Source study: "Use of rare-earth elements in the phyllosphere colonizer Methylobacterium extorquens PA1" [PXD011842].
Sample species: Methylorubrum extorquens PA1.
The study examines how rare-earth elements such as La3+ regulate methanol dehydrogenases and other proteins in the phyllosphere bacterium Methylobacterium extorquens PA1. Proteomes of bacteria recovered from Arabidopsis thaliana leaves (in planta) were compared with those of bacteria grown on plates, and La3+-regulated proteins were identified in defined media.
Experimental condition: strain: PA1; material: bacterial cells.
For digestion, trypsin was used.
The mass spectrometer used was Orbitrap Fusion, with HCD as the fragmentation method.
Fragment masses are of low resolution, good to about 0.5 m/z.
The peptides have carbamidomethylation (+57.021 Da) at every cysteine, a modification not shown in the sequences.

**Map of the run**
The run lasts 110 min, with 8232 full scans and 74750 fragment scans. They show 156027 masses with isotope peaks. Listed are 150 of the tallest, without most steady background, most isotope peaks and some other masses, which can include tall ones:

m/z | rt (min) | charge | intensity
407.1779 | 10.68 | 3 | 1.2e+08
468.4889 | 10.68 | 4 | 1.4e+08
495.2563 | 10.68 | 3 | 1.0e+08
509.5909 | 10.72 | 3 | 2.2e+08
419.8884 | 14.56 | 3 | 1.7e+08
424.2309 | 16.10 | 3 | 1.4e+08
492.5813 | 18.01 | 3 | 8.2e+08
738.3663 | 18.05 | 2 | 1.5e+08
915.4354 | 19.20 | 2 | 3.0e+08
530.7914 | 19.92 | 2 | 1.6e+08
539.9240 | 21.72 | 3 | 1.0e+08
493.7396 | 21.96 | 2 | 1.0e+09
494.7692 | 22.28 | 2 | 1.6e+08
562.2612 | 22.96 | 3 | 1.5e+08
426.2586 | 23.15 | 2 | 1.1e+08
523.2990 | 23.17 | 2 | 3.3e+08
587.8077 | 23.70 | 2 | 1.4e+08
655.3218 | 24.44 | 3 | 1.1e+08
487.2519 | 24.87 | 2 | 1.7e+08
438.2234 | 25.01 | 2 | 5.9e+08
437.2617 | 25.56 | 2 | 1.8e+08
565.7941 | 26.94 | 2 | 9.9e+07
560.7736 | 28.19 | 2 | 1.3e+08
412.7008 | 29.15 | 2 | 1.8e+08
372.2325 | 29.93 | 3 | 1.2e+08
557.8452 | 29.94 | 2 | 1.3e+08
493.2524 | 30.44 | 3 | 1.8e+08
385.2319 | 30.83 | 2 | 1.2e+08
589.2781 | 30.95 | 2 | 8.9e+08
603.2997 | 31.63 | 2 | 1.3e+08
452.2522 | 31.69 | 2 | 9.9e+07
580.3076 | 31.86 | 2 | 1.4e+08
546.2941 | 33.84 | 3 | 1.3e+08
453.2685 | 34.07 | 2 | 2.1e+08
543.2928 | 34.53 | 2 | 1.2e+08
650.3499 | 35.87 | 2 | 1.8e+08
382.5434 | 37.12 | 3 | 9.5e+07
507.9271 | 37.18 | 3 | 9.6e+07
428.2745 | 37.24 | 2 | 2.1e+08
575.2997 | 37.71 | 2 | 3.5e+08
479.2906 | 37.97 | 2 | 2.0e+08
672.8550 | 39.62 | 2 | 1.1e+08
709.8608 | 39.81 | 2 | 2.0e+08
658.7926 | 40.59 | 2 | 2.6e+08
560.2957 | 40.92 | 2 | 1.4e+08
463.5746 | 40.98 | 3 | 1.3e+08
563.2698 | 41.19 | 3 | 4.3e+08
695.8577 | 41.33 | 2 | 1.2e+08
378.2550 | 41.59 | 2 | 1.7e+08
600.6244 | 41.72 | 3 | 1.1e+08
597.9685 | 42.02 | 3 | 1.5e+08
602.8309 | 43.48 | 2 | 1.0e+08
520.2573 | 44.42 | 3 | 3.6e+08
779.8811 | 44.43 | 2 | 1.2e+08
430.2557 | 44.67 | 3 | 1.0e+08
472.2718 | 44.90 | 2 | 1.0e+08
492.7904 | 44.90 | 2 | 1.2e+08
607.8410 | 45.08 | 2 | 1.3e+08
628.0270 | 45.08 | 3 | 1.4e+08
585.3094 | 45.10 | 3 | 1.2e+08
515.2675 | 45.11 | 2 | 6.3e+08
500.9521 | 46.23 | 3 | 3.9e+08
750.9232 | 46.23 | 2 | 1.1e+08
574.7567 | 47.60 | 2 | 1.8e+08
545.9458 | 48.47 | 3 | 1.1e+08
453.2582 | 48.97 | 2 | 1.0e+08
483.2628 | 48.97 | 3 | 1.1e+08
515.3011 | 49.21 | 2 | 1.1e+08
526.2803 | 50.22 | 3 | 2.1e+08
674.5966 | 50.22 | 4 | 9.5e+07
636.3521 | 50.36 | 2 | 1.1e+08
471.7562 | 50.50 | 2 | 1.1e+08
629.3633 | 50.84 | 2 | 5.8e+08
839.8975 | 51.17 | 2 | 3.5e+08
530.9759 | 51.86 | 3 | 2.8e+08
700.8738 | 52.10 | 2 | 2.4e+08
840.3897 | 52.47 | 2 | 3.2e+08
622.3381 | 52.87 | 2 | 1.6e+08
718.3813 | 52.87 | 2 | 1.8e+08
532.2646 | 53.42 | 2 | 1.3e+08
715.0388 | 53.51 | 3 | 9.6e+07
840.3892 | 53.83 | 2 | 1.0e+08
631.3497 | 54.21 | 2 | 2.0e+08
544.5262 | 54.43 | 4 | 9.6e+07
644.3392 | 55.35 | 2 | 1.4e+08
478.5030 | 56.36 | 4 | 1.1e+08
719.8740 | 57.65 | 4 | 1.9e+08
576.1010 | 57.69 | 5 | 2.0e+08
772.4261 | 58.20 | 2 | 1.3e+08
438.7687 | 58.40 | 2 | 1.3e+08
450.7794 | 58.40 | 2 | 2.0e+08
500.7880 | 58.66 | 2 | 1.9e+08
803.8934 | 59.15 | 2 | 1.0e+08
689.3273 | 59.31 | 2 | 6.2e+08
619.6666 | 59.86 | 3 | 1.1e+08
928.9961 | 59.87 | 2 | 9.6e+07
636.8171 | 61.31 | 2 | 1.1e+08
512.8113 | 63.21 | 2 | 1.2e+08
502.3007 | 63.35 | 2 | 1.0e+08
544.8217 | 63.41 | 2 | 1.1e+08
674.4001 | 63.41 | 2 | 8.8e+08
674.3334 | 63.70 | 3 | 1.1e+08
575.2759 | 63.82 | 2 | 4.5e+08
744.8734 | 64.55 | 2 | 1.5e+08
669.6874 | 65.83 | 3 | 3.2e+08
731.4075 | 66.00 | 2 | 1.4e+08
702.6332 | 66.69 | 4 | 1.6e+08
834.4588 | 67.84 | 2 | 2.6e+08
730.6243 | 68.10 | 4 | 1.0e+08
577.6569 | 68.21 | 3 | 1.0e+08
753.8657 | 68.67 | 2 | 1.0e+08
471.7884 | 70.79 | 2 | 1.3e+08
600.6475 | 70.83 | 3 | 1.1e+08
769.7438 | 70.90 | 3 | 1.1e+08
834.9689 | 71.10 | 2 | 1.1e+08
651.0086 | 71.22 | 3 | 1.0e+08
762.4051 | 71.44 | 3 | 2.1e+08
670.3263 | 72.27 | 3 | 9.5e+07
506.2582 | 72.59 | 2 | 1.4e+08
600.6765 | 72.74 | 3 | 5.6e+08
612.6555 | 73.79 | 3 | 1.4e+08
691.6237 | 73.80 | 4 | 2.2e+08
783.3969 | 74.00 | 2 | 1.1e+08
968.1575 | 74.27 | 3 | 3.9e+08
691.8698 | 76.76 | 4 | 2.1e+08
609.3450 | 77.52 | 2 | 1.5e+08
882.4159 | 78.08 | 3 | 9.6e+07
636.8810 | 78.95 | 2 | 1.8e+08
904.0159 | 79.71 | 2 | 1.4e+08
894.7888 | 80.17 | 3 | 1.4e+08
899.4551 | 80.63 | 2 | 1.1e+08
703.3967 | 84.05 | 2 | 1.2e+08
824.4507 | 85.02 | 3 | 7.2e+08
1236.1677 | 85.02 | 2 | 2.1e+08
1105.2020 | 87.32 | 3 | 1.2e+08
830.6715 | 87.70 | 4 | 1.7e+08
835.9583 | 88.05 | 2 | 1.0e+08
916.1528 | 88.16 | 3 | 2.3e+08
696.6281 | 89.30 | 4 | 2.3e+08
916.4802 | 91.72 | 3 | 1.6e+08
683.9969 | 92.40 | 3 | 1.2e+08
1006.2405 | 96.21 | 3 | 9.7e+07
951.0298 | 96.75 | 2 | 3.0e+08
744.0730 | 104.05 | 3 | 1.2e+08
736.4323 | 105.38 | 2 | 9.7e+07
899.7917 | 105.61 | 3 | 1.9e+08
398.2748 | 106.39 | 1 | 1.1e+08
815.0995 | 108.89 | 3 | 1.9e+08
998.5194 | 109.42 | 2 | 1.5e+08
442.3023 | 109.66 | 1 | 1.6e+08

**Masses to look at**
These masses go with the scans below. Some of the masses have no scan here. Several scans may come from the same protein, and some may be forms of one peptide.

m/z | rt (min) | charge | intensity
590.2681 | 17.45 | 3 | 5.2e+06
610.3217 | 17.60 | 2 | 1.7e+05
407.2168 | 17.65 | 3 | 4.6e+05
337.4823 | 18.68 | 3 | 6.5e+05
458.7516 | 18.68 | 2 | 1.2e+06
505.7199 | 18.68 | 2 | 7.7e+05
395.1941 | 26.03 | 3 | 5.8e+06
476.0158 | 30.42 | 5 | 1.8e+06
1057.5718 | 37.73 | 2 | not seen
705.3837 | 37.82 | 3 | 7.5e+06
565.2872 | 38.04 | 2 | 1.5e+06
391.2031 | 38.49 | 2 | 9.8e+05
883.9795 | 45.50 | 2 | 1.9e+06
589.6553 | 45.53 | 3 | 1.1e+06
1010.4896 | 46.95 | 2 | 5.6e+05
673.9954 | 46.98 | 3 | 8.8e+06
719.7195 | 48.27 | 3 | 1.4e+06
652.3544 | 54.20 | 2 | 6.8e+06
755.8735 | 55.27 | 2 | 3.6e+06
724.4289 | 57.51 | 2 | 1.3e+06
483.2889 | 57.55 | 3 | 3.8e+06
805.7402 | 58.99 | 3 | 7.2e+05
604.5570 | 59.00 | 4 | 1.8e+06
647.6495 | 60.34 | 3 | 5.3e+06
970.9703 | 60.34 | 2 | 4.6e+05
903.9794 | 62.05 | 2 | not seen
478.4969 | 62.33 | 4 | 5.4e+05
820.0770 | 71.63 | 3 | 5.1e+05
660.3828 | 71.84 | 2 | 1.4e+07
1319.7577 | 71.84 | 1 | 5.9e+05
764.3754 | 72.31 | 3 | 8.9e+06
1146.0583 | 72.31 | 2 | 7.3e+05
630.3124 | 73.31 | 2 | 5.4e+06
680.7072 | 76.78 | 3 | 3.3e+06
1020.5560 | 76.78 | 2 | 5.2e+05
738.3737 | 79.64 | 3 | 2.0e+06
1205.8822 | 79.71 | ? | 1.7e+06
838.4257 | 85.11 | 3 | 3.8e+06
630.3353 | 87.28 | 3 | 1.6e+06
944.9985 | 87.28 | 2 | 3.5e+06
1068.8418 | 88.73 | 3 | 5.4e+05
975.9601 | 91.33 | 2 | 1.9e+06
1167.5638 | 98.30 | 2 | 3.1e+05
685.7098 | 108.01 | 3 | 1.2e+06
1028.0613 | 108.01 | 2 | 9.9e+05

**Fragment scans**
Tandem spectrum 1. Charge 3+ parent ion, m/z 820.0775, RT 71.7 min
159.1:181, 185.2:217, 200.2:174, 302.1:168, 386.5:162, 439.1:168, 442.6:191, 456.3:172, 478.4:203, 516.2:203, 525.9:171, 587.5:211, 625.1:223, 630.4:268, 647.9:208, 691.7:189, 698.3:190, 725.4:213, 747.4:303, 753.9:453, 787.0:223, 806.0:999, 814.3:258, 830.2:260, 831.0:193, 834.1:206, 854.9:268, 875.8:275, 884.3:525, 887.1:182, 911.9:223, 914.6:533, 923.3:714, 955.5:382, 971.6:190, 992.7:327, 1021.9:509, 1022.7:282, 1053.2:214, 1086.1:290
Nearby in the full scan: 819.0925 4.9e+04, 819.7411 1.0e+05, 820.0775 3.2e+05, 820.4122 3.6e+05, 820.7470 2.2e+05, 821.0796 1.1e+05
Fragment assignments:
* 159.1 = y3^2+ +AAR
* 747.4 = y7
* 884.3 = y8 +H
* 442.6 = y8^2+
* 955.5 = y9 +A
* 478.4 = y9^2+
* 854.9 = y16^2+
* 753.9 = y21^3+
* 787.0 = y22^3+ +V
* 200.2 = b2 +[Carbamyl]-GV
* 630.4 = b12-H2O^2+
* 923.3 = b9 or y17^2+
* 814.3 = p-H2O^3+
Proposed sequence: [Carbamyl]-GVGEVEHATPEQILAHPDFAAAR
Certainty: very low, 35%

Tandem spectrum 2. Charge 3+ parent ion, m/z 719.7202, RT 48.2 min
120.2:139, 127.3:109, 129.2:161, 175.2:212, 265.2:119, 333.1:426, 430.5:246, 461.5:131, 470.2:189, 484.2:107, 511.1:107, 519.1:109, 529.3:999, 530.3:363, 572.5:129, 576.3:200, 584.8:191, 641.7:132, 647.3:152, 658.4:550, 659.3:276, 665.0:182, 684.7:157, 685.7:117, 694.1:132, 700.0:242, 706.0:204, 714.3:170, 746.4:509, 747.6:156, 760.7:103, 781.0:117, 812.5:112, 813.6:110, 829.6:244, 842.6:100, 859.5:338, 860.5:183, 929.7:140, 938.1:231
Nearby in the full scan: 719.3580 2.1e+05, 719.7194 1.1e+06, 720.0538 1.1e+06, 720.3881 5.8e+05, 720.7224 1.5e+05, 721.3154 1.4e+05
Fragment assignments:
* 175.2 = y1 +R
* 333.1 = y3 +GT
* 529.3 = y5 +PV
* 265.2 = y5^2+
* 658.4 = y6 +E
* 829.6 = y7 +K[Carbamyl]
* 647.3 = b6
* 746.4 = b7 +V
* 859.5 = b8 +L
* 430.5 = b8^2+
* 665.0 = b12^2+
* 576.3 = b5 or b15^3+
* 120.2 = F immonium
* 530.3 = y5 M+1
* 659.3 = y6 M+1
* 747.6 = b7 M+1
* 860.5 = b8 M+1
Proposed sequence: FDKNAAVLINNQK[Carbamyl]EPVGTR
Certainty: fairly high, 90%

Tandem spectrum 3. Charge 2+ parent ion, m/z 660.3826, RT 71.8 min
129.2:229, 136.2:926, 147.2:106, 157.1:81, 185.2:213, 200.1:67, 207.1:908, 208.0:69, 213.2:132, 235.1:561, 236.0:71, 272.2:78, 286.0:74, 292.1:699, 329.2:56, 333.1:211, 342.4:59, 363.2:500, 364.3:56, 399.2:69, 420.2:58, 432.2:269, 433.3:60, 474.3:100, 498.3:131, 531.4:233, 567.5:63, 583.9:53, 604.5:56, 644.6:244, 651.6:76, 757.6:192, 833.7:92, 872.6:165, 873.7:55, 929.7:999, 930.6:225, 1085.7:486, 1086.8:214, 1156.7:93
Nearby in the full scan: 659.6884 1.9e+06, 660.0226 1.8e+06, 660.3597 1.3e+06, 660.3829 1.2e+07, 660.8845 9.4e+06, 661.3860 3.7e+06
Fragment assignments:
* 147.2 = y1 +K
* 333.1 = y3 +SV
* 432.2 = y4 +V
* 531.4 = y5 +V
* 644.6 = y6 +I
* 757.6 = y7 +I
* 872.6 = y8 +D
* 929.7 = y9 +G
* 1085.7 = y11 +GV
* 1156.7 = y12 +A
* 235.1 = b2 +YA
* 292.1 = b3 +G
* 129.2 = y1-H2O
* 207.1 = a2
* 363.2 = a4
* 420.2 = a5
* 651.6 = p-H2O^2+
* 433.3 = y4 M+1
* 873.7 = y8 M+1
* 930.6 = y9 M+1
* 1086.8 = y11 M+1
Proposed sequence: YAGVGDIIVVSVK
Certainty: high, 99%

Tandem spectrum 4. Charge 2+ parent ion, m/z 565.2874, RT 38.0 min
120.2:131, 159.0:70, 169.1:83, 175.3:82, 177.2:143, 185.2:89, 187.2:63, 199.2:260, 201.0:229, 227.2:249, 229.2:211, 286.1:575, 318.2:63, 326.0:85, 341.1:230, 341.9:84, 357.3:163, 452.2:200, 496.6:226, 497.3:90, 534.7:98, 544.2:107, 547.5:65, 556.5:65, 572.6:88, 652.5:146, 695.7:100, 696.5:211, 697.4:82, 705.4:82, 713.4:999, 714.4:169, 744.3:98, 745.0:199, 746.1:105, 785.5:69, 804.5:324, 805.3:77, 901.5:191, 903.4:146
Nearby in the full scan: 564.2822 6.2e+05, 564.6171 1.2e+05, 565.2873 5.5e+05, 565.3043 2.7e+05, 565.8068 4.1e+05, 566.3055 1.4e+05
Fragment assignments:
* 175.3 = y1 +R
* 713.4 = y6
* 357.3 = y6^2+
* 901.5 = y8 +GM
* 229.2 = b2 +VE
* 286.1 = b3 +G
* 714.4 = b7
* 556.5 = p-H2O^2+
Proposed sequence: VEGMPAEIQR
Certainty: high, 99%

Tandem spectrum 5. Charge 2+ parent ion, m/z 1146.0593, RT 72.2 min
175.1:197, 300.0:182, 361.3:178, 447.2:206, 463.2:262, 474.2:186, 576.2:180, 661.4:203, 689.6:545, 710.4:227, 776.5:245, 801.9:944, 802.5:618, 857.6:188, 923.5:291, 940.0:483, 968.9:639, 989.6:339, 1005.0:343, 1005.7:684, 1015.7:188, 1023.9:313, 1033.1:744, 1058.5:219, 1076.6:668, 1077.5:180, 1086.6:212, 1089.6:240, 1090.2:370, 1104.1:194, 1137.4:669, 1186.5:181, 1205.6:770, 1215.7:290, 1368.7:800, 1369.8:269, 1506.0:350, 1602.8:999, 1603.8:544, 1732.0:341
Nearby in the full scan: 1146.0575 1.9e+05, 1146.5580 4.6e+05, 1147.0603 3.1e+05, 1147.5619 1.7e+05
Fragment assignments:
* 175.1 = y1 +R
* 361.3 = y2 +W
* 474.2 = y3 +L
* 689.6 = y5 +SQ
* 776.5 = y6 +S
* 989.6 = y8 +NV
* 1076.6 = y9 +S
* 1205.6 = y10 +E
* 1368.7 = y11 +Y
* 1506.0 = y12 +H
* 1602.8 = y13 +P
* 1732.0 = y14 +E
* 940.0 = y15^2+ +F
* 968.9 = y16^2+ +G
* 1033.1 = y17^2+ +E
* 1089.6 = y18^2+ +L
* 923.5 = b8
* 1086.6 = b9 +Y
* 1215.7 = b10 +E
* 661.4 = a6
* 801.9 = y13^2+ or b14^2+
* 857.6 = y7-H2O or y14-H2O^2+
* 1137.4 = p-H2O^2+
* 1077.5 = y9 M+1
* 1369.8 = y11 M+1
* 1603.8 = y13 M+1
Proposed sequence: ILEGFEPHYESNVSSQLWR
Certainty: high, 99%

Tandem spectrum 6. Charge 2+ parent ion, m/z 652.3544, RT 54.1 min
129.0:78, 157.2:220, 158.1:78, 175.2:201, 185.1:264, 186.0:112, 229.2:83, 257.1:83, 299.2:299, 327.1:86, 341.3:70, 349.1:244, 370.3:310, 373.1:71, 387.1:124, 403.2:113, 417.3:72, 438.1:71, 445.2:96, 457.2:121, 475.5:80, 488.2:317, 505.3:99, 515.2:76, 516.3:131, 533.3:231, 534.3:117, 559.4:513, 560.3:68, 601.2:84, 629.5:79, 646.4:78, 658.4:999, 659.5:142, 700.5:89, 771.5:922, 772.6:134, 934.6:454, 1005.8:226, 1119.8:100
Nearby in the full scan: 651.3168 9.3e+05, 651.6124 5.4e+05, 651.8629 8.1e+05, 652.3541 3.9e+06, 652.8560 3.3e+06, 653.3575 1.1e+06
Fragment assignments:
* 175.2 = y1 +R
* 387.1 = y3 +PD
* 488.2 = y4 +T
* 559.4 = y5 +A
* 658.4 = y6 +V
* 771.5 = y7 +I
* 934.6 = y8 +Y
* 1005.8 = y9 +A
* 1119.8 = y10 +N
* 185.1 = b2 +AL
* 299.2 = b3 +N
* 370.3 = b4 +A
* 533.3 = b5 +Y
* 646.4 = b6 +I
* 516.3 = b5-NH3
* 629.5 = b6-NH3
* 505.3 = a5
* 157.2 = a2 or y1-H2O
* 659.5 = y6 M+1
* 772.6 = y7 M+1
Proposed sequence: ALNAYIVATPDR
Certainty: high, 99%

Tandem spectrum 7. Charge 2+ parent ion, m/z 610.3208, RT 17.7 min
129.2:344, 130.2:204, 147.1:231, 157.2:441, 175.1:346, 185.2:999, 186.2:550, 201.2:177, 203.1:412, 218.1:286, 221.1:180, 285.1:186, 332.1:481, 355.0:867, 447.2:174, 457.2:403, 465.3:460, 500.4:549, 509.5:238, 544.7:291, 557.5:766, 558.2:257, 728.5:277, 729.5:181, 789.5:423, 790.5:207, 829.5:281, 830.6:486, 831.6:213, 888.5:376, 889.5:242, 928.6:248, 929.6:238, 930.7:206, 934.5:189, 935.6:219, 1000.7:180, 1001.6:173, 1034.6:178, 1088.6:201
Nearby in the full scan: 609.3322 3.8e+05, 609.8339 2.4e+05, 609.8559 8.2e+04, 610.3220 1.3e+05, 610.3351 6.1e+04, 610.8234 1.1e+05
Fragment assignments:
* 147.1 = y1 +K
* 218.1 = y2 +A
* 789.5 = y7
* 888.5 = y8 +V
* 509.5 = y9^2+ +E
* 1088.6 = y10 +A
* 544.7 = y10^2+
* 203.1 = b2 +MA
* 332.1 = b3 +E
* 129.2 = y1-H2O
* 201.2 = y2-NH3
* 185.2 = b2-H2O
* 175.1 = a2
* 790.5 = y7 M+1
Proposed sequence: MAEVSDQKIAK
Certainty: high, 99%

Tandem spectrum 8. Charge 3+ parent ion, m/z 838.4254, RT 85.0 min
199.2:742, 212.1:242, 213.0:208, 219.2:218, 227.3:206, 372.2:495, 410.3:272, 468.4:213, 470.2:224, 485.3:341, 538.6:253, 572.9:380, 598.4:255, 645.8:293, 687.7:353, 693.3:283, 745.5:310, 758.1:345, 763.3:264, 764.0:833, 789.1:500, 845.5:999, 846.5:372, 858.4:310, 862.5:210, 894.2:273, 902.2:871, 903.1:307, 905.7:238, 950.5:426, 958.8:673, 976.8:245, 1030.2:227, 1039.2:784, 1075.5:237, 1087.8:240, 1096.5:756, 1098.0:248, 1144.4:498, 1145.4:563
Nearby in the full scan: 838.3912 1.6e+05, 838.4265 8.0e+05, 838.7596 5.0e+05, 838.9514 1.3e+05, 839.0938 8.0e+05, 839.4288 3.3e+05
Fragment assignments:
* 687.7 = y12^2+
* 745.5 = y13^2+ +D
* 789.1 = y14^2+ +S
* 845.5 = y15^2+ +L
* 902.2 = y16^2+ +I
* 958.8 = y17^2+ +L
* 1144.4 = y20^2+ +PNC
* 763.3 = y20^3+
* 227.3 = b2 +LL
* 598.4 = b5 +PNC
* 905.7 = b16^2+
* 199.2 = a2
* 410.3 = a4
Proposed sequence: LLPNCLILSDAFNHNSMIEGVR
Certainty: fairly high, 90%

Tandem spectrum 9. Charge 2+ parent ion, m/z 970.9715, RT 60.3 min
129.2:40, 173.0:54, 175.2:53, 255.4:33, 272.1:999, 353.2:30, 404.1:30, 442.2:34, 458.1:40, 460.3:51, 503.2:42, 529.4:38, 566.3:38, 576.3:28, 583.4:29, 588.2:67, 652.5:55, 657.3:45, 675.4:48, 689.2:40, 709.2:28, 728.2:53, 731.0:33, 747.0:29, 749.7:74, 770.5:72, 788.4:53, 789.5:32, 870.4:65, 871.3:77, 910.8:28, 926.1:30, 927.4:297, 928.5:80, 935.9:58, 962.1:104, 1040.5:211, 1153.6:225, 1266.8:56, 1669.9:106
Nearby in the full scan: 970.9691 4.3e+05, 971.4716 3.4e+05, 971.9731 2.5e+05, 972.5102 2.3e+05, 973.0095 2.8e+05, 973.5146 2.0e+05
Fragment assignments:
* 175.2 = y1 +R
* 272.1 = y2 +P
* 652.5 = y6
* 870.4 = y8 +SM
* 927.4 = y9 +G
* 1040.5 = y10 +L
* 1153.6 = y11 +L
* 1266.8 = y12 +I
* 749.7 = y14^2+ +CA
* 675.4 = b6
* 788.4 = b7 +I
* 1669.9 = b16
* 657.3 = b6-H2O
* 770.5 = b7-H2O
* 576.3 = a5
* 962.1 = p-H2O^2+
* 789.5 = b7 M+1
* 928.5 = y9 M+1
Proposed sequence: TVQDCAILLGSMAGHDPR
Certainty: high, 99%

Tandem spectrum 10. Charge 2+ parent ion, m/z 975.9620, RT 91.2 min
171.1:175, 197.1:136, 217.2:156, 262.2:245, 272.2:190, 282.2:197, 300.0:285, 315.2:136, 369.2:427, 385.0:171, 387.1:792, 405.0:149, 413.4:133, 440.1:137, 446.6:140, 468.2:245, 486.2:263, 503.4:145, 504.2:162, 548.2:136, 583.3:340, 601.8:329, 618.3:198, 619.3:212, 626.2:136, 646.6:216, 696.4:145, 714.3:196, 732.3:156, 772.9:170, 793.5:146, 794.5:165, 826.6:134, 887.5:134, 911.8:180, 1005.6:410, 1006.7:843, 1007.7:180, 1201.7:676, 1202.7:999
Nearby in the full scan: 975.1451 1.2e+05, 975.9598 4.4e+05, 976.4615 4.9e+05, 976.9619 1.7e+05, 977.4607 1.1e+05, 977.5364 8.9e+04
Fragment assignments:
* 262.2 = y2 +SR
* 646.6 = y6
* 793.5 = y7 +F
* 1005.6 = y9 +PD
* 503.4 = y9^2+
* 1201.7 = y11 +PV
* 601.8 = y11^2+
* 217.2 = b2 +DT
* 405.0 = b4 +TS
* 504.2 = b5 +V
* 619.3 = b6 +D
* 300.0 = b3-H2O
* 387.1 = b4-H2O
* 486.2 = b5-H2O
* 732.3 = b7-H2O
Proposed sequence: DTTSVDMPVPDFEAAISR
Certainty: high, 99%

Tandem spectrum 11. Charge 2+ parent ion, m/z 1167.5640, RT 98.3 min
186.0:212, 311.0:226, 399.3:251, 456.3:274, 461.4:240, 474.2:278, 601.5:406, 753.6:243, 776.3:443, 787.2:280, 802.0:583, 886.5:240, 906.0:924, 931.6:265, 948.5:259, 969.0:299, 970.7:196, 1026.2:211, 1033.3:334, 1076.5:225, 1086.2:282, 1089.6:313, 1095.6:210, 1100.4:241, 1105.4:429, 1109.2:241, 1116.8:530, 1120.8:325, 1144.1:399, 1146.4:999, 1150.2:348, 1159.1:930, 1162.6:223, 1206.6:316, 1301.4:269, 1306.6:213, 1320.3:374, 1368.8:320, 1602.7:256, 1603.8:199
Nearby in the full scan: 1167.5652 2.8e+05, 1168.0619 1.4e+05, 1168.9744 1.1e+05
Relative to scan 5, this peptide measures about 43.01 Da heavier. Recurring here: that scan's y3, y6, y9, y11, y13, y17^2+ and y18^2+.
Fragment assignments:
* 474.2 = y3 +LWR
* 776.3 = y6 +SSQ
* 1076.5 = y9 +SNV
* 1368.8 = y11 +YE
* 753.6 = y12^2+ +H
* 1602.7 = y13 +P
* 802.0 = y13^2+
* 1033.3 = y17^2+
* 1089.6 = y18^2+ +L
* 399.3 = b3 +[Carbamyl]-ILE
* 456.3 = b4 +G
* 948.5 = b8-H2O
* 1603.8 = y13 M+1
Proposed sequence: [Carbamyl]-ILEGFEPHYESNVSSQLWR
Certainty: medium, 80%

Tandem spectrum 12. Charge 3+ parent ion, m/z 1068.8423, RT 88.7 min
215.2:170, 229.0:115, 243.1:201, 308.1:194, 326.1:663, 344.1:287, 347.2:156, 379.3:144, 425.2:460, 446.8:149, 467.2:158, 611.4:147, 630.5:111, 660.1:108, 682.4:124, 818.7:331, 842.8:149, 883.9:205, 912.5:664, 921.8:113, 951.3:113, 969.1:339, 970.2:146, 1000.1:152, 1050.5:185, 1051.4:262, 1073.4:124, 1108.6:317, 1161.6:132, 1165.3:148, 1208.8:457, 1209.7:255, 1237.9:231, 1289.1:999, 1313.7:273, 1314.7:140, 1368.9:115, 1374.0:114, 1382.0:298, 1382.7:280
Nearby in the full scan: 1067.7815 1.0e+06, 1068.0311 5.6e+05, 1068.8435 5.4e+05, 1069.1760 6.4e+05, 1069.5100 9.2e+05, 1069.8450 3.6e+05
Fragment assignments:
* 1313.7 = y13
* 818.7 = y16^2+ +GQH
* 883.9 = y17^2+ +M
* 912.5 = y18^2+ +G
* 969.1 = y19^2+ +L
* 1165.3 = y22^2+ +NDY
* 1208.8 = y23^2+ +S
* 1382.0 = y25^2+ +WC
* 921.8 = y25^3+
* 243.1 = b2 +EI
* 344.1 = b3 +T
* 326.1 = b3-H2O
* 425.2 = b4-H2O
* 611.4 = b5-H2O
* 215.2 = a2
* 1050.5 = y20^2+ or b18-H2O^2+
* 1314.7 = y13 M+1
Proposed sequence: EITVWCSNDYLGMGQHPEVVAALTDTAAR
Certainty: fairly high, 90%

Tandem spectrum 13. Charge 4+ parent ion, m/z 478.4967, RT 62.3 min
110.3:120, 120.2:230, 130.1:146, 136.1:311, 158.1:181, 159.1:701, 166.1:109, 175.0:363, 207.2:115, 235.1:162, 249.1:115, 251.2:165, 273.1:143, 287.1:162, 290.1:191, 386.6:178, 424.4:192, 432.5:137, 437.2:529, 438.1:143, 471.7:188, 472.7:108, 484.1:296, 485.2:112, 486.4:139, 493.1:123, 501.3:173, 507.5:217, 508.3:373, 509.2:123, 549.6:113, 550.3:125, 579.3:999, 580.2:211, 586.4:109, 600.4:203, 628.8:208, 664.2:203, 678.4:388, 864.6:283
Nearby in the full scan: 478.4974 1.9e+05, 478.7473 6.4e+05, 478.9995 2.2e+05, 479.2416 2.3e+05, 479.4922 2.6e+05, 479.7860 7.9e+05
Fragment assignments:
* 175.0 = y1 +R
* 290.1 = y2 +D
* 437.2 = y3 +F
* 508.3 = y4 +A
* 579.3 = y5 +A
* 678.4 = y6 +V
* 864.6 = y7 +W
* 501.3 = y8^2+ +H
* 600.4 = y10^2+ +TP
* 484.1 = y12^3+ +HL
* 273.1 = y2-NH3
* 158.1 = a2 or y1-NH3
* 120.2 = F immonium
* 136.1 = Y immonium
* 159.1 = W immonium
* 438.1 = y3 M+1
* 509.2 = y4 M+1
* 580.2 = y5 M+1
Proposed sequence: NAYIHLTPHWVAAFDR
Certainty: high, 99%

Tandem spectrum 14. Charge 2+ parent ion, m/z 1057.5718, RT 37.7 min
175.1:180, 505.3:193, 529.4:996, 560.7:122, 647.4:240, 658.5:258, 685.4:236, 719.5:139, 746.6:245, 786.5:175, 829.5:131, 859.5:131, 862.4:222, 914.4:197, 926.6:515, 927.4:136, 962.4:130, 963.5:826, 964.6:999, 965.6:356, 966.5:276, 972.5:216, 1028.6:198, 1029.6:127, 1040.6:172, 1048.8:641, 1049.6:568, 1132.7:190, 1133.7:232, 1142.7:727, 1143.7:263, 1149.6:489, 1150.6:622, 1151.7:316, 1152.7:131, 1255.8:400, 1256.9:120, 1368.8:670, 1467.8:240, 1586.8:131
Compared with scan 2, the neutral mass is about 43.01 Da lighter. Recurring here: that scan's b6, b7, b8, y1, y5 and y6. Moved by the same mass: scan 2's y7 to 786.5.
Fragment assignments:
* 175.1 = y1 +R
* 529.4 = y5
* 658.5 = y6 +E
* 786.5 = y7 +K
* 914.4 = y8 +Q
* 1028.6 = y9 +N
* 1142.7 = y10 +N
* 1255.8 = y11 +I
* 1368.8 = y12 +L
* 685.4 = y12^2+
* 1467.8 = y13 +V
* 862.4 = y16^2+ +NAA
* 926.6 = y17^2+ +K
* 505.3 = b4
* 647.4 = b6 +AA
* 746.6 = b7 +V
* 859.5 = b8 +L
* 972.5 = b9 +I
* 1048.8 = p-H2O^2+
* 1029.6 = y9 M+1
* 1143.7 = y10 M+1
* 1256.9 = y11 M+1
Proposed sequence: FDKNAAVLINNQKEPVGTR
Certainty: high, 99%

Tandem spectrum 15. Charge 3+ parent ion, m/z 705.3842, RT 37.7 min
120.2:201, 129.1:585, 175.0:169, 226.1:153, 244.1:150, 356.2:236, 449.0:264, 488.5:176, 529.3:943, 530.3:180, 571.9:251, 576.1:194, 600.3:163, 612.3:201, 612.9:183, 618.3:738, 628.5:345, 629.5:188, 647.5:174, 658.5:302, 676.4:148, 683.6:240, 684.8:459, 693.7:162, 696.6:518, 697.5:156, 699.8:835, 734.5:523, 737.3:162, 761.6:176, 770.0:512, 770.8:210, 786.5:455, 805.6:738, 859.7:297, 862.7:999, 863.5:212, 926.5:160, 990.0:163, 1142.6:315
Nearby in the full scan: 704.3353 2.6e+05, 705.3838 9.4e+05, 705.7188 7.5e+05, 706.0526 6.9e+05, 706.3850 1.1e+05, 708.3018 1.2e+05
The same neutral mass as scan 14, in a different charge state and at about the same time. Shared peaks include scan 14's b8, y1, y5, y6, y7, y10, y16^2+ and y17^2+.
Fragment assignments:
* 175.0 = y1 +R
* 529.3 = y5
* 658.5 = y6 +E
* 786.5 = y7 +K
* 1142.6 = y10 +NNQ
* 571.9 = y10^2+
* 628.5 = y11^2+ +I
* 684.8 = y12^2+ +L
* 734.5 = y13^2+ +V
* 770.0 = y14^2+ +A
* 805.6 = y15^2+ +A
* 862.7 = y16^2+ +N
* 926.5 = y17^2+ +K
* 618.3 = y17^3+
* 576.1 = b5
* 859.7 = b8 +AVL
* 647.5 = b6 or b18^3+
* 699.8 = p-H2O^3+
* 120.2 = F immonium
* 530.3 = y5 M+1
Proposed sequence: FDKNAAVLINNQKEPVGTR
Certainty: high, 99%

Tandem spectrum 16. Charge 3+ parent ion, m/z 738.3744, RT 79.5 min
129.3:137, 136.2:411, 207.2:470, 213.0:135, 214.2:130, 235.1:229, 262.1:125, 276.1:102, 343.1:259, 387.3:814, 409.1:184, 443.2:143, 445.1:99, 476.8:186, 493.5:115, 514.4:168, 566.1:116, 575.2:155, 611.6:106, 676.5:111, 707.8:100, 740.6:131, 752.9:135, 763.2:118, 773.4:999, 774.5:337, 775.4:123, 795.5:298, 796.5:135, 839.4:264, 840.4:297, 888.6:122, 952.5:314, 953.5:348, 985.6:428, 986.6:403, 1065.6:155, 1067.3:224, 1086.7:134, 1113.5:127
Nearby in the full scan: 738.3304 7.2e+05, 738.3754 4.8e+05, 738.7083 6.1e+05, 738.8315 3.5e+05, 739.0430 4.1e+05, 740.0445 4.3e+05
Fragment assignments:
* 676.5 = y6
* 773.4 = y7 +P
* 387.3 = y7^2+
* 985.6 = y9 +PD
* 493.5 = y9^2+
* 575.2 = y10^2+ +Y
* 443.2 = b4
* 839.4 = b8
* 952.5 = b9 +I
* 476.8 = b9^2+
* 1065.6 = b10 +L
* 262.1 = b3-H2O
* 136.2 = Y immonium
* 774.5 = y7 M+1
Proposed sequence: AAHYAPLDILYPDPGFEPAR
Certainty: high, 99%

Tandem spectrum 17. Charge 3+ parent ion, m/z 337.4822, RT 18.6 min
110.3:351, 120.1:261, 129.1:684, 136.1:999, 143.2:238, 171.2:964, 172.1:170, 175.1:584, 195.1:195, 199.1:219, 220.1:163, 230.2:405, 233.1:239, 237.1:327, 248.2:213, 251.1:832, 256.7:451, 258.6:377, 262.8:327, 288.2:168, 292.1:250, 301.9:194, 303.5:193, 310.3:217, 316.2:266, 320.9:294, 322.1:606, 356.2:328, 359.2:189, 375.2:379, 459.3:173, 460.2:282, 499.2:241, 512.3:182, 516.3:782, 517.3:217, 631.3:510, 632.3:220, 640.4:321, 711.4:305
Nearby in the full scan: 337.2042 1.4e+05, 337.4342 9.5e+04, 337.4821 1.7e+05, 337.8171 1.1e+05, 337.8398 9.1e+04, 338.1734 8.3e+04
Fragment assignments:
* 175.1 = y1 +R
* 322.1 = y2 +F
* 459.3 = y3 +H
* 230.2 = y3^2+
* 516.3 = y4 +G
* 258.6 = y4^2+
* 631.3 = y5 +D
* 316.2 = y5^2+
* 248.2 = b4^2+
* 499.2 = y4-NH3
* 199.1 = b2-H2O
* 110.3 = H immonium
* 120.1 = F immonium
* 136.1 = Y immonium
* 517.3 = y4 M+1
* 632.3 = y5 M+1
Proposed sequence: TDYDGHFR
Certainty: high, 99%

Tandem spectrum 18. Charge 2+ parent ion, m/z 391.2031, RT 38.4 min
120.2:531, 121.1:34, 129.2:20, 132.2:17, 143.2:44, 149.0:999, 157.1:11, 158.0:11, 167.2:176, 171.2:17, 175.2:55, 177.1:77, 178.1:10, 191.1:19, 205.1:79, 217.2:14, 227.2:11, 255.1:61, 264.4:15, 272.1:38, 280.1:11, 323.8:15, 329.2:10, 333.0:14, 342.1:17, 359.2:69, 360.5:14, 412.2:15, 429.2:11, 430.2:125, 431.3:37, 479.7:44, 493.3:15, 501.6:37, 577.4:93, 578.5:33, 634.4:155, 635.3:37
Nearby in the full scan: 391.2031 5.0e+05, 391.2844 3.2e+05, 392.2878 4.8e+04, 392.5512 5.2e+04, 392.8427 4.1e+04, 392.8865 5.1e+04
Fragment assignments:
* 175.2 = y1 +R
* 272.1 = y2 +P
* 359.2 = y3 +S
* 430.2 = y4 +A
* 577.4 = y5 +F
* 634.4 = y6 +G
* 205.1 = b2 +FG
* 255.1 = y2-NH3
* 177.1 = a2
* 431.3 = y4 M+1
* 578.5 = y5 M+1
* 635.3 = y6 M+1
Proposed sequence: FGFASPR
Certainty: high, 99%

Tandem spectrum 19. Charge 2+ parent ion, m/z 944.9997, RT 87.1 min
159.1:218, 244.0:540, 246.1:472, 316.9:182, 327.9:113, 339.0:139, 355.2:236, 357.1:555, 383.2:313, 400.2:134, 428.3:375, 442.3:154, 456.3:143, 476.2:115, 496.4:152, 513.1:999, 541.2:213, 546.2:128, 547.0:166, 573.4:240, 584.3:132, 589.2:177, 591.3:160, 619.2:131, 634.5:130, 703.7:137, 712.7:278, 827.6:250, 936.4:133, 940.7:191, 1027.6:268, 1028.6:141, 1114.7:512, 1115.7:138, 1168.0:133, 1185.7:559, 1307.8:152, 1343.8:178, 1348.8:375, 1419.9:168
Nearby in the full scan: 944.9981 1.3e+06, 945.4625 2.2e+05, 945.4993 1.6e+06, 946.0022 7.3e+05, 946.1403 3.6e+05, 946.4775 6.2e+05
Fragment assignments:
* 246.1 = y2 +AR
* 456.3 = y4 +PI
* 513.1 = y5 +G
* 584.3 = y6 +A
* 712.7 = y7 +Q
* 827.6 = y8 +D
* 940.7 = y9 +L
* 1027.6 = y10 +S
* 1114.7 = y11 +S
* 1185.7 = y12 +A
* 1348.8 = y13 +Y
* 1419.9 = y14 +A
* 244.0 = b2 +WG
* 357.1 = b3 +I
* 541.2 = b5 +IA
* 496.4 = y5-NH3
* 442.3 = a4
* 936.4 = p-H2O^2+
* 1028.6 = y10 M+1
* 1115.7 = y11 M+1
Proposed sequence: WGIIAYASSLDQAGPIAR
Certainty: high, 99%

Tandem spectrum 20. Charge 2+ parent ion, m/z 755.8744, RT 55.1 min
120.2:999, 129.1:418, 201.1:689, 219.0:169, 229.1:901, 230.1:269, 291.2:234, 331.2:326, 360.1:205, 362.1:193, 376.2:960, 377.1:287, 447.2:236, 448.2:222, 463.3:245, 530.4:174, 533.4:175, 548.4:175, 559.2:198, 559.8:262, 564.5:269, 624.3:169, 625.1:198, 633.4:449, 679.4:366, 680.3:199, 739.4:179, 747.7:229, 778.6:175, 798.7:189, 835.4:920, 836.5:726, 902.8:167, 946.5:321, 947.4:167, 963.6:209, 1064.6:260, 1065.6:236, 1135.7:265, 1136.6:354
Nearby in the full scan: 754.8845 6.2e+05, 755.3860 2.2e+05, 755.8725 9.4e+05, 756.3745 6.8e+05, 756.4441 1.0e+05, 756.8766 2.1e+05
Fragment assignments:
* 291.2 = y3 +GSK
* 463.3 = y5 +TA
* 564.5 = y6 +T
* 679.4 = y7 +D
* 778.6 = y8 +V
* 835.4 = y9 +G
* 963.6 = y10 +Q
* 1064.6 = y11 +T
* 1135.7 = y12 +A
* 229.1 = b2 +DL
* 376.2 = b3 +F
* 447.2 = b4 +A
* 548.4 = b5 +T
* 129.1 = y1-H2O
* 946.5 = y10-NH3
* 530.4 = b5-H2O
* 201.1 = a2
* 120.2 = F immonium
* 377.1 = b3 M+1
* 680.3 = y7 M+1
Proposed sequence: DLFATQGVDTTAGSK
Certainty: high, 99%

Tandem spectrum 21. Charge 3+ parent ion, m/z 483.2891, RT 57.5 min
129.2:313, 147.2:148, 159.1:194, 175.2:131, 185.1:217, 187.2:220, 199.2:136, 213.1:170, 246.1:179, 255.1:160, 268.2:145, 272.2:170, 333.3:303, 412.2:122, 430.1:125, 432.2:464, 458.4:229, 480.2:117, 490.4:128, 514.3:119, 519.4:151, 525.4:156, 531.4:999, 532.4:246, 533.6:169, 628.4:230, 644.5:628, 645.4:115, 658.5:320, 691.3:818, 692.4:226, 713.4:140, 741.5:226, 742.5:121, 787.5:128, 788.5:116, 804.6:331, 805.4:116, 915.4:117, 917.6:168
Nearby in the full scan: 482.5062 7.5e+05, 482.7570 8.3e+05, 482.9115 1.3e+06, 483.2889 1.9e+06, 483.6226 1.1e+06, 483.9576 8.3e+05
Against scan 3, the neutral mass is about 128.09 Da heavier. Shared peaks include that scan's y1, y3, y4, y5 and y6.
Fragment assignments:
* 147.2 = y1 +K
* 246.1 = y2 +V
* 333.3 = y3 +S
* 432.2 = y4 +V
* 531.4 = y5 +V
* 644.5 = y6 +I
* 519.4 = b5
* 691.3 = b7 +GD
* 804.6 = b8 +I
* 917.6 = b9 +I
* 129.2 = y1-H2O
* 532.4 = y5 M+1
* 645.4 = y6 M+1
* 692.4 = b7 M+1
* 805.4 = b8 M+1
Proposed sequence: KYAGVGDIIVVSVK
Certainty: high, 99%

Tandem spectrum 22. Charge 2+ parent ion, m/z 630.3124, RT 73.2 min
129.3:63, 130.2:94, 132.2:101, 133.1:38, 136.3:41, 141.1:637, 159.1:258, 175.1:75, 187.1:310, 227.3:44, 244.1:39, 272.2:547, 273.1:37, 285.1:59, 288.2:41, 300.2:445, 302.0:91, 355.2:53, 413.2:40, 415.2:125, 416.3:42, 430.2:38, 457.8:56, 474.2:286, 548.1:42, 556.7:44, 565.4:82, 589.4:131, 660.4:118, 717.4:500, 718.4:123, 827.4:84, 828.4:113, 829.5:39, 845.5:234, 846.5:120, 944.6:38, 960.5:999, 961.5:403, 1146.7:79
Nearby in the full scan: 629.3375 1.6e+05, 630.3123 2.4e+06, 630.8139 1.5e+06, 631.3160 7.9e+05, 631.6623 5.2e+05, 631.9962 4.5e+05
Fragment assignments:
* 175.1 = y1 +R
* 288.2 = y2 +L
* 474.2 = y3 +W
* 589.4 = y4 +D
* 660.4 = y5 +A
* 717.4 = y6 +G
* 845.5 = y7 +Q
* 960.5 = y8 +D
* 1146.7 = y9 +W
* 300.2 = b2 +LW
* 415.2 = b3 +D
* 827.4 = y7-H2O
* 828.4 = y7-NH3
* 272.2 = a2
* 159.1 = W immonium
* 416.3 = b3 M+1
* 718.4 = y6 M+1
* 829.5 = y7-NH3 M+1
* 846.5 = y7 M+1
* 961.5 = y8 M+1
Proposed sequence: LWDQGADWLR
Certainty: high, 99%

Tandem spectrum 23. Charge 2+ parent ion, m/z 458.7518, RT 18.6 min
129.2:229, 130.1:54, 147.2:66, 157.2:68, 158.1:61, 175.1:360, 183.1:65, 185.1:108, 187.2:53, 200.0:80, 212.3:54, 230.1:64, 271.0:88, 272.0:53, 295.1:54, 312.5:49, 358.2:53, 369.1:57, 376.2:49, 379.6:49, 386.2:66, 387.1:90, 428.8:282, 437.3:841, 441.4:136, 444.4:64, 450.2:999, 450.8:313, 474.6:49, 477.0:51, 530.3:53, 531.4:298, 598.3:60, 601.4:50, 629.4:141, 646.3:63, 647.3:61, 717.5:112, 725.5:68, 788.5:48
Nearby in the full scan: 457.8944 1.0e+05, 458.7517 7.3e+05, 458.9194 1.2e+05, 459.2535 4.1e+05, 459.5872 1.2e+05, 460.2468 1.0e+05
Fragment assignments:
* 175.1 = y1 +R
* 387.1 = y3 +VI
* 531.4 = y5 +GS
* 646.3 = y6 +D
* 717.5 = y7 +A
* 200.0 = b1 +[Carbamyl]-R
* 271.0 = b2 +A
* 386.2 = b3 +D
* 530.3 = b5 +GS
* 369.1 = b3-NH3
* 358.2 = a3
* 629.4 = b6 or y6-NH3
* 450.2 = p-H2O^2+
Proposed sequence: [Carbamyl]-RADGSVIR
Certainty: medium, 75%
Lower-ranked matches: AQADSLRR [very low, 10%]

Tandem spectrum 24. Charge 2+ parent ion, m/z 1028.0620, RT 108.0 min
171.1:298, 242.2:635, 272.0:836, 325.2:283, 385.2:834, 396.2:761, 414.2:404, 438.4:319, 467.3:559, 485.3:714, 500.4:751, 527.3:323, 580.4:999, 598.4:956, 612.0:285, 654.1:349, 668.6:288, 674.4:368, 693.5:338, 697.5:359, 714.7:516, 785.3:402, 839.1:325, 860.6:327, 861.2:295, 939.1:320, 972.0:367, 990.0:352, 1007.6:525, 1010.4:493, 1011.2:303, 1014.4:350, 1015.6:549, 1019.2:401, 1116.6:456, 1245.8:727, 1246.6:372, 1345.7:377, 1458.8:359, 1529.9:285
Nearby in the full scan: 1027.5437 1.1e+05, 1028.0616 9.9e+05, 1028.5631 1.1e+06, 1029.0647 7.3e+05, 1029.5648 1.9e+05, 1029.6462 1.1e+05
Fragment assignments:
* 385.2 = y3 +LPR
* 500.4 = y4 +D
* 1015.6 = y8
* 1116.6 = y9 +T
* 1245.8 = y10 +E
* 171.1 = b2 +IG
* 242.2 = b3 +A
* 527.3 = b6 +LTA
* 598.4 = b7 +A
* 580.4 = b7-H2O
* 693.5 = b8-H2O
* 1019.2 = p-H2O^2+
* 1246.6 = y10 M+1
Proposed sequence: IGALTAALVETWDTLDLPR
Certainty: high, 99%

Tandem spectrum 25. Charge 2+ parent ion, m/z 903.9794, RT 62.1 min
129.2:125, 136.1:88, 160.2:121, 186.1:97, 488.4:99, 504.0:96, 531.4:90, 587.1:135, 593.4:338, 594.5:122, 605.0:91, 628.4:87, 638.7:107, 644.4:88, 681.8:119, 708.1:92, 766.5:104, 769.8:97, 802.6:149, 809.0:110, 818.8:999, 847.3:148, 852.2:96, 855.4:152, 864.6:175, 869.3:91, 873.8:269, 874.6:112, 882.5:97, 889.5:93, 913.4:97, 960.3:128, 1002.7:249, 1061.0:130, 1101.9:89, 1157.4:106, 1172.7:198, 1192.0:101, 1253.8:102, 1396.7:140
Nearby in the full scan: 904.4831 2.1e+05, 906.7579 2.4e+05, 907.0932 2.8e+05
Fragment assignments:
* 531.4 = y4
* 802.6 = y7 +GLT
* 1002.7 = y9 +AE
* 1101.9 = y10 +V
* 1172.7 = y11 +A
* 587.1 = y11^2+
* 488.4 = b5-H2O
Proposed sequence: LFSGTEAVAEGLTKVER
Certainty: medium, 75%

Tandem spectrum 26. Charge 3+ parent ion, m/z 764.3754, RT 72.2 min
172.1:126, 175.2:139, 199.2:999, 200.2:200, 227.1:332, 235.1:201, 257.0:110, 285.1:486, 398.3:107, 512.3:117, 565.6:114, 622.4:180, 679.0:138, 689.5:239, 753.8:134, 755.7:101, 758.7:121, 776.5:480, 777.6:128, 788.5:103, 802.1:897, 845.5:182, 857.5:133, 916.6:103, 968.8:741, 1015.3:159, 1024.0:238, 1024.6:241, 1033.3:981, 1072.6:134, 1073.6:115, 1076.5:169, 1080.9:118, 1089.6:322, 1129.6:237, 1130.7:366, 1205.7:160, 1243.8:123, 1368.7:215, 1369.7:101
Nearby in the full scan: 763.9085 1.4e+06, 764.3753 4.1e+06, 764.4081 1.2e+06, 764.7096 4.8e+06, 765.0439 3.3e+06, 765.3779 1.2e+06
Same neutral mass as scan 5, at another charge and at about the same time. The peaks in common include that scan's y1, y6, y9, y10, y11, y16^2+, y17^2+ and y18^2+.
Fragment assignments:
* 175.2 = y1 +R
* 776.5 = y6
* 1076.5 = y9 +SNV
* 1205.7 = y10 +E
* 1368.7 = y11 +Y
* 753.8 = y12^2+ +H
* 968.8 = y16^2+
* 1033.3 = y17^2+ +E
* 1089.6 = y18^2+ +L
* 227.1 = b2 +IL
* 845.5 = b15^2+
* 199.2 = a2
* 689.5 = y5 or b6
* 802.1 = y13^2+ or b14^2+
* 857.5 = y7-H2O or y14-H2O^2+
* 777.6 = y6 M+1
* 1369.7 = y11 M+1
Proposed sequence: ILEGFEPHYESNVSSQLWR
Certainty: high, 99%

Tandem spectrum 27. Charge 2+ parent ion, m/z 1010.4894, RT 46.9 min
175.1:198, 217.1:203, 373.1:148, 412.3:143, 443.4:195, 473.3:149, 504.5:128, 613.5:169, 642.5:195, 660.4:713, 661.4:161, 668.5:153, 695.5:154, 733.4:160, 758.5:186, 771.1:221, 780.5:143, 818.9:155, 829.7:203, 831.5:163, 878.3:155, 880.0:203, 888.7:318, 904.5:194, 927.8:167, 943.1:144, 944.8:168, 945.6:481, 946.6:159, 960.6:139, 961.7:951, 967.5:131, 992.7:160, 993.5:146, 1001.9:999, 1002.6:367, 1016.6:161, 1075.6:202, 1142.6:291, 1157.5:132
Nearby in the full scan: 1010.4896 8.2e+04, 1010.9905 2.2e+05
Fragment assignments:
* 175.1 = y1 +R
* 660.4 = y6
* 945.6 = y9 +VAD
* 473.3 = y9^2+
* 888.7 = y16^2+
* 373.1 = b3 +MIQ
* 504.5 = b4 +M
* 733.4 = b6 +QT
* 960.6 = b8 +NL
* 1075.6 = b9 +D
* 1157.5 = b10-NH3
* 217.1 = a2
* 1001.9 = p-H2O^2+
* 661.4 = y6 M+1
* 946.6 = y9 M+1
Proposed sequence: MIQMQTNLDVADNSGARR
Certainty: high, 99%

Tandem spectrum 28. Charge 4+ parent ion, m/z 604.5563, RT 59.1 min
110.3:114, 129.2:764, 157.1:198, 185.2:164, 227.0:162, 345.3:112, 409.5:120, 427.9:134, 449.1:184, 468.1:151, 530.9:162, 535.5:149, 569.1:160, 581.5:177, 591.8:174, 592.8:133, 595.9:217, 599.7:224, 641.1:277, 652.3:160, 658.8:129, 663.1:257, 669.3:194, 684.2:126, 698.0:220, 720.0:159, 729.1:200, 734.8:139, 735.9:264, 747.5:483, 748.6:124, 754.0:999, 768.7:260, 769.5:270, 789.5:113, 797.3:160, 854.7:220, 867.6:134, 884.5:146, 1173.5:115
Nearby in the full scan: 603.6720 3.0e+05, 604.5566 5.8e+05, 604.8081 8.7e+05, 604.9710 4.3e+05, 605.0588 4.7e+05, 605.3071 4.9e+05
Fragment assignments:
* 747.5 = y7
* 884.5 = y8 +H
* 591.8 = y11^2+ +ILA
* 720.0 = y13^2+ +EQ
* 768.7 = y14^2+ +P
* 854.7 = y16^2+ +AT
* 658.8 = y18^3+ +EH
* 734.8 = y20^3+ +EV
* 754.0 = y21^3+ +G
* 157.1 = b2 +GV
* 129.2 = a2
* 110.3 = H immonium
* 748.6 = y7 M+1
Proposed sequence: GVGEVEHATPEQILAHPDFAAAR
Certainty: fairly high, 90%

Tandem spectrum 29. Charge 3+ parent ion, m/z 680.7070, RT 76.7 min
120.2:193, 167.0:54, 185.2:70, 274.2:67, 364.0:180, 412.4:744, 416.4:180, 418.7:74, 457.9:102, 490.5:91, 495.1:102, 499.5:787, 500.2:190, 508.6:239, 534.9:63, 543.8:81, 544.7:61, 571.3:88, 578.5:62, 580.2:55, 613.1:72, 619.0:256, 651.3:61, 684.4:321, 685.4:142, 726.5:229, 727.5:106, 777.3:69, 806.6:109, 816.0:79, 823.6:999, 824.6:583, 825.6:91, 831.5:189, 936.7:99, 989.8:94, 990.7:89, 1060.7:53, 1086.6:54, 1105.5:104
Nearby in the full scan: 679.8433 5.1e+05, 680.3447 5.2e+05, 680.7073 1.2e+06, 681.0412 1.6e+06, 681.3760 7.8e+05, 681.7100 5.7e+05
Fragment assignments:
* 726.5 = y8
* 364.0 = y8^2+
* 823.6 = y9 +P
* 412.4 = y9^2+
* 936.7 = y10 +L
* 571.3 = b6
* 684.4 = b7 +I
* 831.5 = b8 +F
* 416.4 = b8^2+
* 806.6 = y9-NH3
* 508.6 = b10-H2O^2+
* 1086.6 = b11-H2O
* 543.8 = b11-H2O^2+
* 120.2 = F immonium
* 685.4 = b7 M+1
* 727.5 = y8 M+1
* 824.6 = y9 M+1
Proposed sequence: SHAAGFIFTTALPPAVAAAAR
Certainty: fairly high, 90%

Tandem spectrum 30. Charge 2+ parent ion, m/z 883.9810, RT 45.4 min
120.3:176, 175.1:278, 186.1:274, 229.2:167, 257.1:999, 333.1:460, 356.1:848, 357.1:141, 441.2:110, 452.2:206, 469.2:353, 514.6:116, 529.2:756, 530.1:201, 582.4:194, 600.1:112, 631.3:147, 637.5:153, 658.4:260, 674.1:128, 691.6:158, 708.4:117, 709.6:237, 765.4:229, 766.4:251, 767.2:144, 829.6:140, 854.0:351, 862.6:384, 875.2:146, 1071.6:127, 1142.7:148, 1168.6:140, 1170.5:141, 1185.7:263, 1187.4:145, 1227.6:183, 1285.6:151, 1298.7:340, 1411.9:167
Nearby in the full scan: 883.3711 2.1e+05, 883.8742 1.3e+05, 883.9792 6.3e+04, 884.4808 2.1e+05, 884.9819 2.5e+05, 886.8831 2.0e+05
Against scan 2, this peptide measures about 390.19 Da lighter. Shared peaks include scan 2's y1, y3, y5, y6 and y7. Shifted by that mass: scan 2's b6 to 257.1 (b3 here), b7 to 356.1 (b4 here), b8 to 469.2 (b5 here).
Fragment assignments:
* 175.1 = y1 +R
* 333.1 = y3 +GT
* 529.2 = y5 +PV
* 658.4 = y6 +E
* 829.6 = y7 +K[Carbamyl]
* 1071.6 = y9 +NQ
* 1185.7 = y10 +N
* 1298.7 = y11 +I
* 1411.9 = y12 +L
* 186.1 = b2 +NA
* 257.1 = b3 +A
* 356.1 = b4 +V
* 469.2 = b5 +L
* 582.4 = b6 +I
* 1168.6 = y10-NH3
* 452.2 = b5-NH3
* 229.2 = a3
* 875.2 = p-H2O^2+
* 357.1 = b4 M+1
* 530.1 = y5 M+1
Proposed sequence: NAAVLINNQK[Carbamyl]EPVGTR
Certainty: fairly high, 90%

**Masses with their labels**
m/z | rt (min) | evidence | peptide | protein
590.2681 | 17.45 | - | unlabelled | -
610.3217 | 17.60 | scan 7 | MAEVSDQKIAK | gatA
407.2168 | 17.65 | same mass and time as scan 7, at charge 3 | MAEVSDQKIAK | gatA
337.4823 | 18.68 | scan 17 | TDYDGHFR | hemA
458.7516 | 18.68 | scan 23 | [Carbamyl]-RADGSVIR (uncertain) | rplN, if the peptide is right
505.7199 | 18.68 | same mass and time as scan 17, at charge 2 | TDYDGHFR | hemA
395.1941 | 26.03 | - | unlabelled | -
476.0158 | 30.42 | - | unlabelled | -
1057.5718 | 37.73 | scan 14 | FDKNAAVLINNQKEPVGTR | rplN
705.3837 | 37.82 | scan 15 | FDKNAAVLINNQKEPVGTR | rplN
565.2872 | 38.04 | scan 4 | VEGMPAEIQR | gatA
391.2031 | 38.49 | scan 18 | FGFASPR | Uncharacterized protein (A0A1S1P235)
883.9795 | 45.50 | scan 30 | NAAVLINNQK[Carbamyl]EPVGTR | rplN
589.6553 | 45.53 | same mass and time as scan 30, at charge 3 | NAAVLINNQK[Carbamyl]EPVGTR | rplN
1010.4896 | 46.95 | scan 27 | MIQMQTNLDVADNSGARR | rplN
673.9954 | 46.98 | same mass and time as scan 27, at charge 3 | MIQMQTNLDVADNSGARR | rplN
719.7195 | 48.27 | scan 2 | FDKNAAVLINNQK[Carbamyl]EPVGTR | rplN
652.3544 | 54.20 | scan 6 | ALNAYIVATPDR | gatA
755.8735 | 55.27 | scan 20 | DLFATQGVDTTAGSK | gatA
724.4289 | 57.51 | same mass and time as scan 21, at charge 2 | KYAGVGDIIVVSVK | rplN
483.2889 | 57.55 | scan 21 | KYAGVGDIIVVSVK | rplN
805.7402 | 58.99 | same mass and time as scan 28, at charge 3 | GVGEVEHATPEQILAHPDFAAAR | Uncharacterized protein (A0A1S1P235)
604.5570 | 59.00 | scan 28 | GVGEVEHATPEQILAHPDFAAAR | Uncharacterized protein (A0A1S1P235)
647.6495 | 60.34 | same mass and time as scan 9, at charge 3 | TVQDCAILLGSMAGHDPR | gatA
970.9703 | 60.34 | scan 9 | TVQDCAILLGSMAGHDPR | gatA
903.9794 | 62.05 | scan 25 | LFSGTEAVAEGLTKVER (uncertain) | nnrD, if the peptide is right
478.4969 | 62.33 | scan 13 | NAYIHLTPHWVAAFDR | Uncharacterized protein (A0A1S1P235)
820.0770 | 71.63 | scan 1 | [Carbamyl]-GVGEVEHATPEQILAHPDFAAAR (only a guess) | Uncharacterized protein (A0A1S1P235), if the peptide is right
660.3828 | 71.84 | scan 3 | YAGVGDIIVVSVK | rplN
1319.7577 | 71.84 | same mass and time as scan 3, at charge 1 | YAGVGDIIVVSVK | rplN
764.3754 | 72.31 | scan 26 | ILEGFEPHYESNVSSQLWR | gatA
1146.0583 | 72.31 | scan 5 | ILEGFEPHYESNVSSQLWR | gatA
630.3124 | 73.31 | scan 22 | LWDQGADWLR | gatA
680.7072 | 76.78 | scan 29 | SHAAGFIFTTALPPAVAAAAR | hemA
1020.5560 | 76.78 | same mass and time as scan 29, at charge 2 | SHAAGFIFTTALPPAVAAAAR | hemA
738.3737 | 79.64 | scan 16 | AAHYAPLDILYPDPGFEPAR | Uncharacterized protein (A0A1S1P235)
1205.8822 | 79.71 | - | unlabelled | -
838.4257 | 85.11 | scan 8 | LLPNCLILSDAFNHNSMIEGVR | hemA
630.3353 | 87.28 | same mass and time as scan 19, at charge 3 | WGIIAYASSLDQAGPIAR | gatA
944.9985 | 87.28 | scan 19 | WGIIAYASSLDQAGPIAR | gatA
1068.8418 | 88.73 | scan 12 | EITVWCSNDYLGMGQHPEVVAALTDTAAR | hemA
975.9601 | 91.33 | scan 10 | DTTSVDMPVPDFEAAISR | gatA
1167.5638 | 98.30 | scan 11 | [Carbamyl]-ILEGFEPHYESNVSSQLWR (uncertain) | gatA, if the peptide is right
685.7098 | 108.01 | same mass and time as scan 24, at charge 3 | IGALTAALVETWDTLDLPR | hemA
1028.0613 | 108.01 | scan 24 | IGALTAALVETWDTLDLPR | hemA

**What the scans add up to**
- Scans 2, 3, 14, 15, 21, 27 and 30: 5 peptides of Large ribosomal subunit protein uL14 (rplN, A9W4T0, Methylorubrum extorquens). These scans cover residues 1-18, 31-44 and 79-97 of its 122 residues. Scan 23 may belong here too.
- Scans 4, 5, 6, 7, 9, 10, 19, 20, 22 and 26: 9 peptides of Glutamyl-tRNA(Gln) amidotransferase subunit A (gatA, A9W748, Methylorubrum extorquens). These scans cover residues 39-50, 54-64, 79-112, 205-258 and 273-292 of its 493 residues. Scan 11 may belong here too.
- Scans 8, 12, 17, 24 and 29: 5 peptides of 5-aminolevulinate synthase (hemA, A0A1P8QV92, Methylorubrum extorquens). These scans cover residues 52-59, 98-126, 180-201, 319-339 and 434-452 of its 462 residues.
- Scans 13, 16, 18 and 28: 4 peptides of Uncharacterized protein (BK022_19720, A0A1S1P235, Methylorubrum extorquens). These scans cover residues 9-31, 92-98, 142-161 and 259-274 of its 302 residues. Scan 1 may belong here too.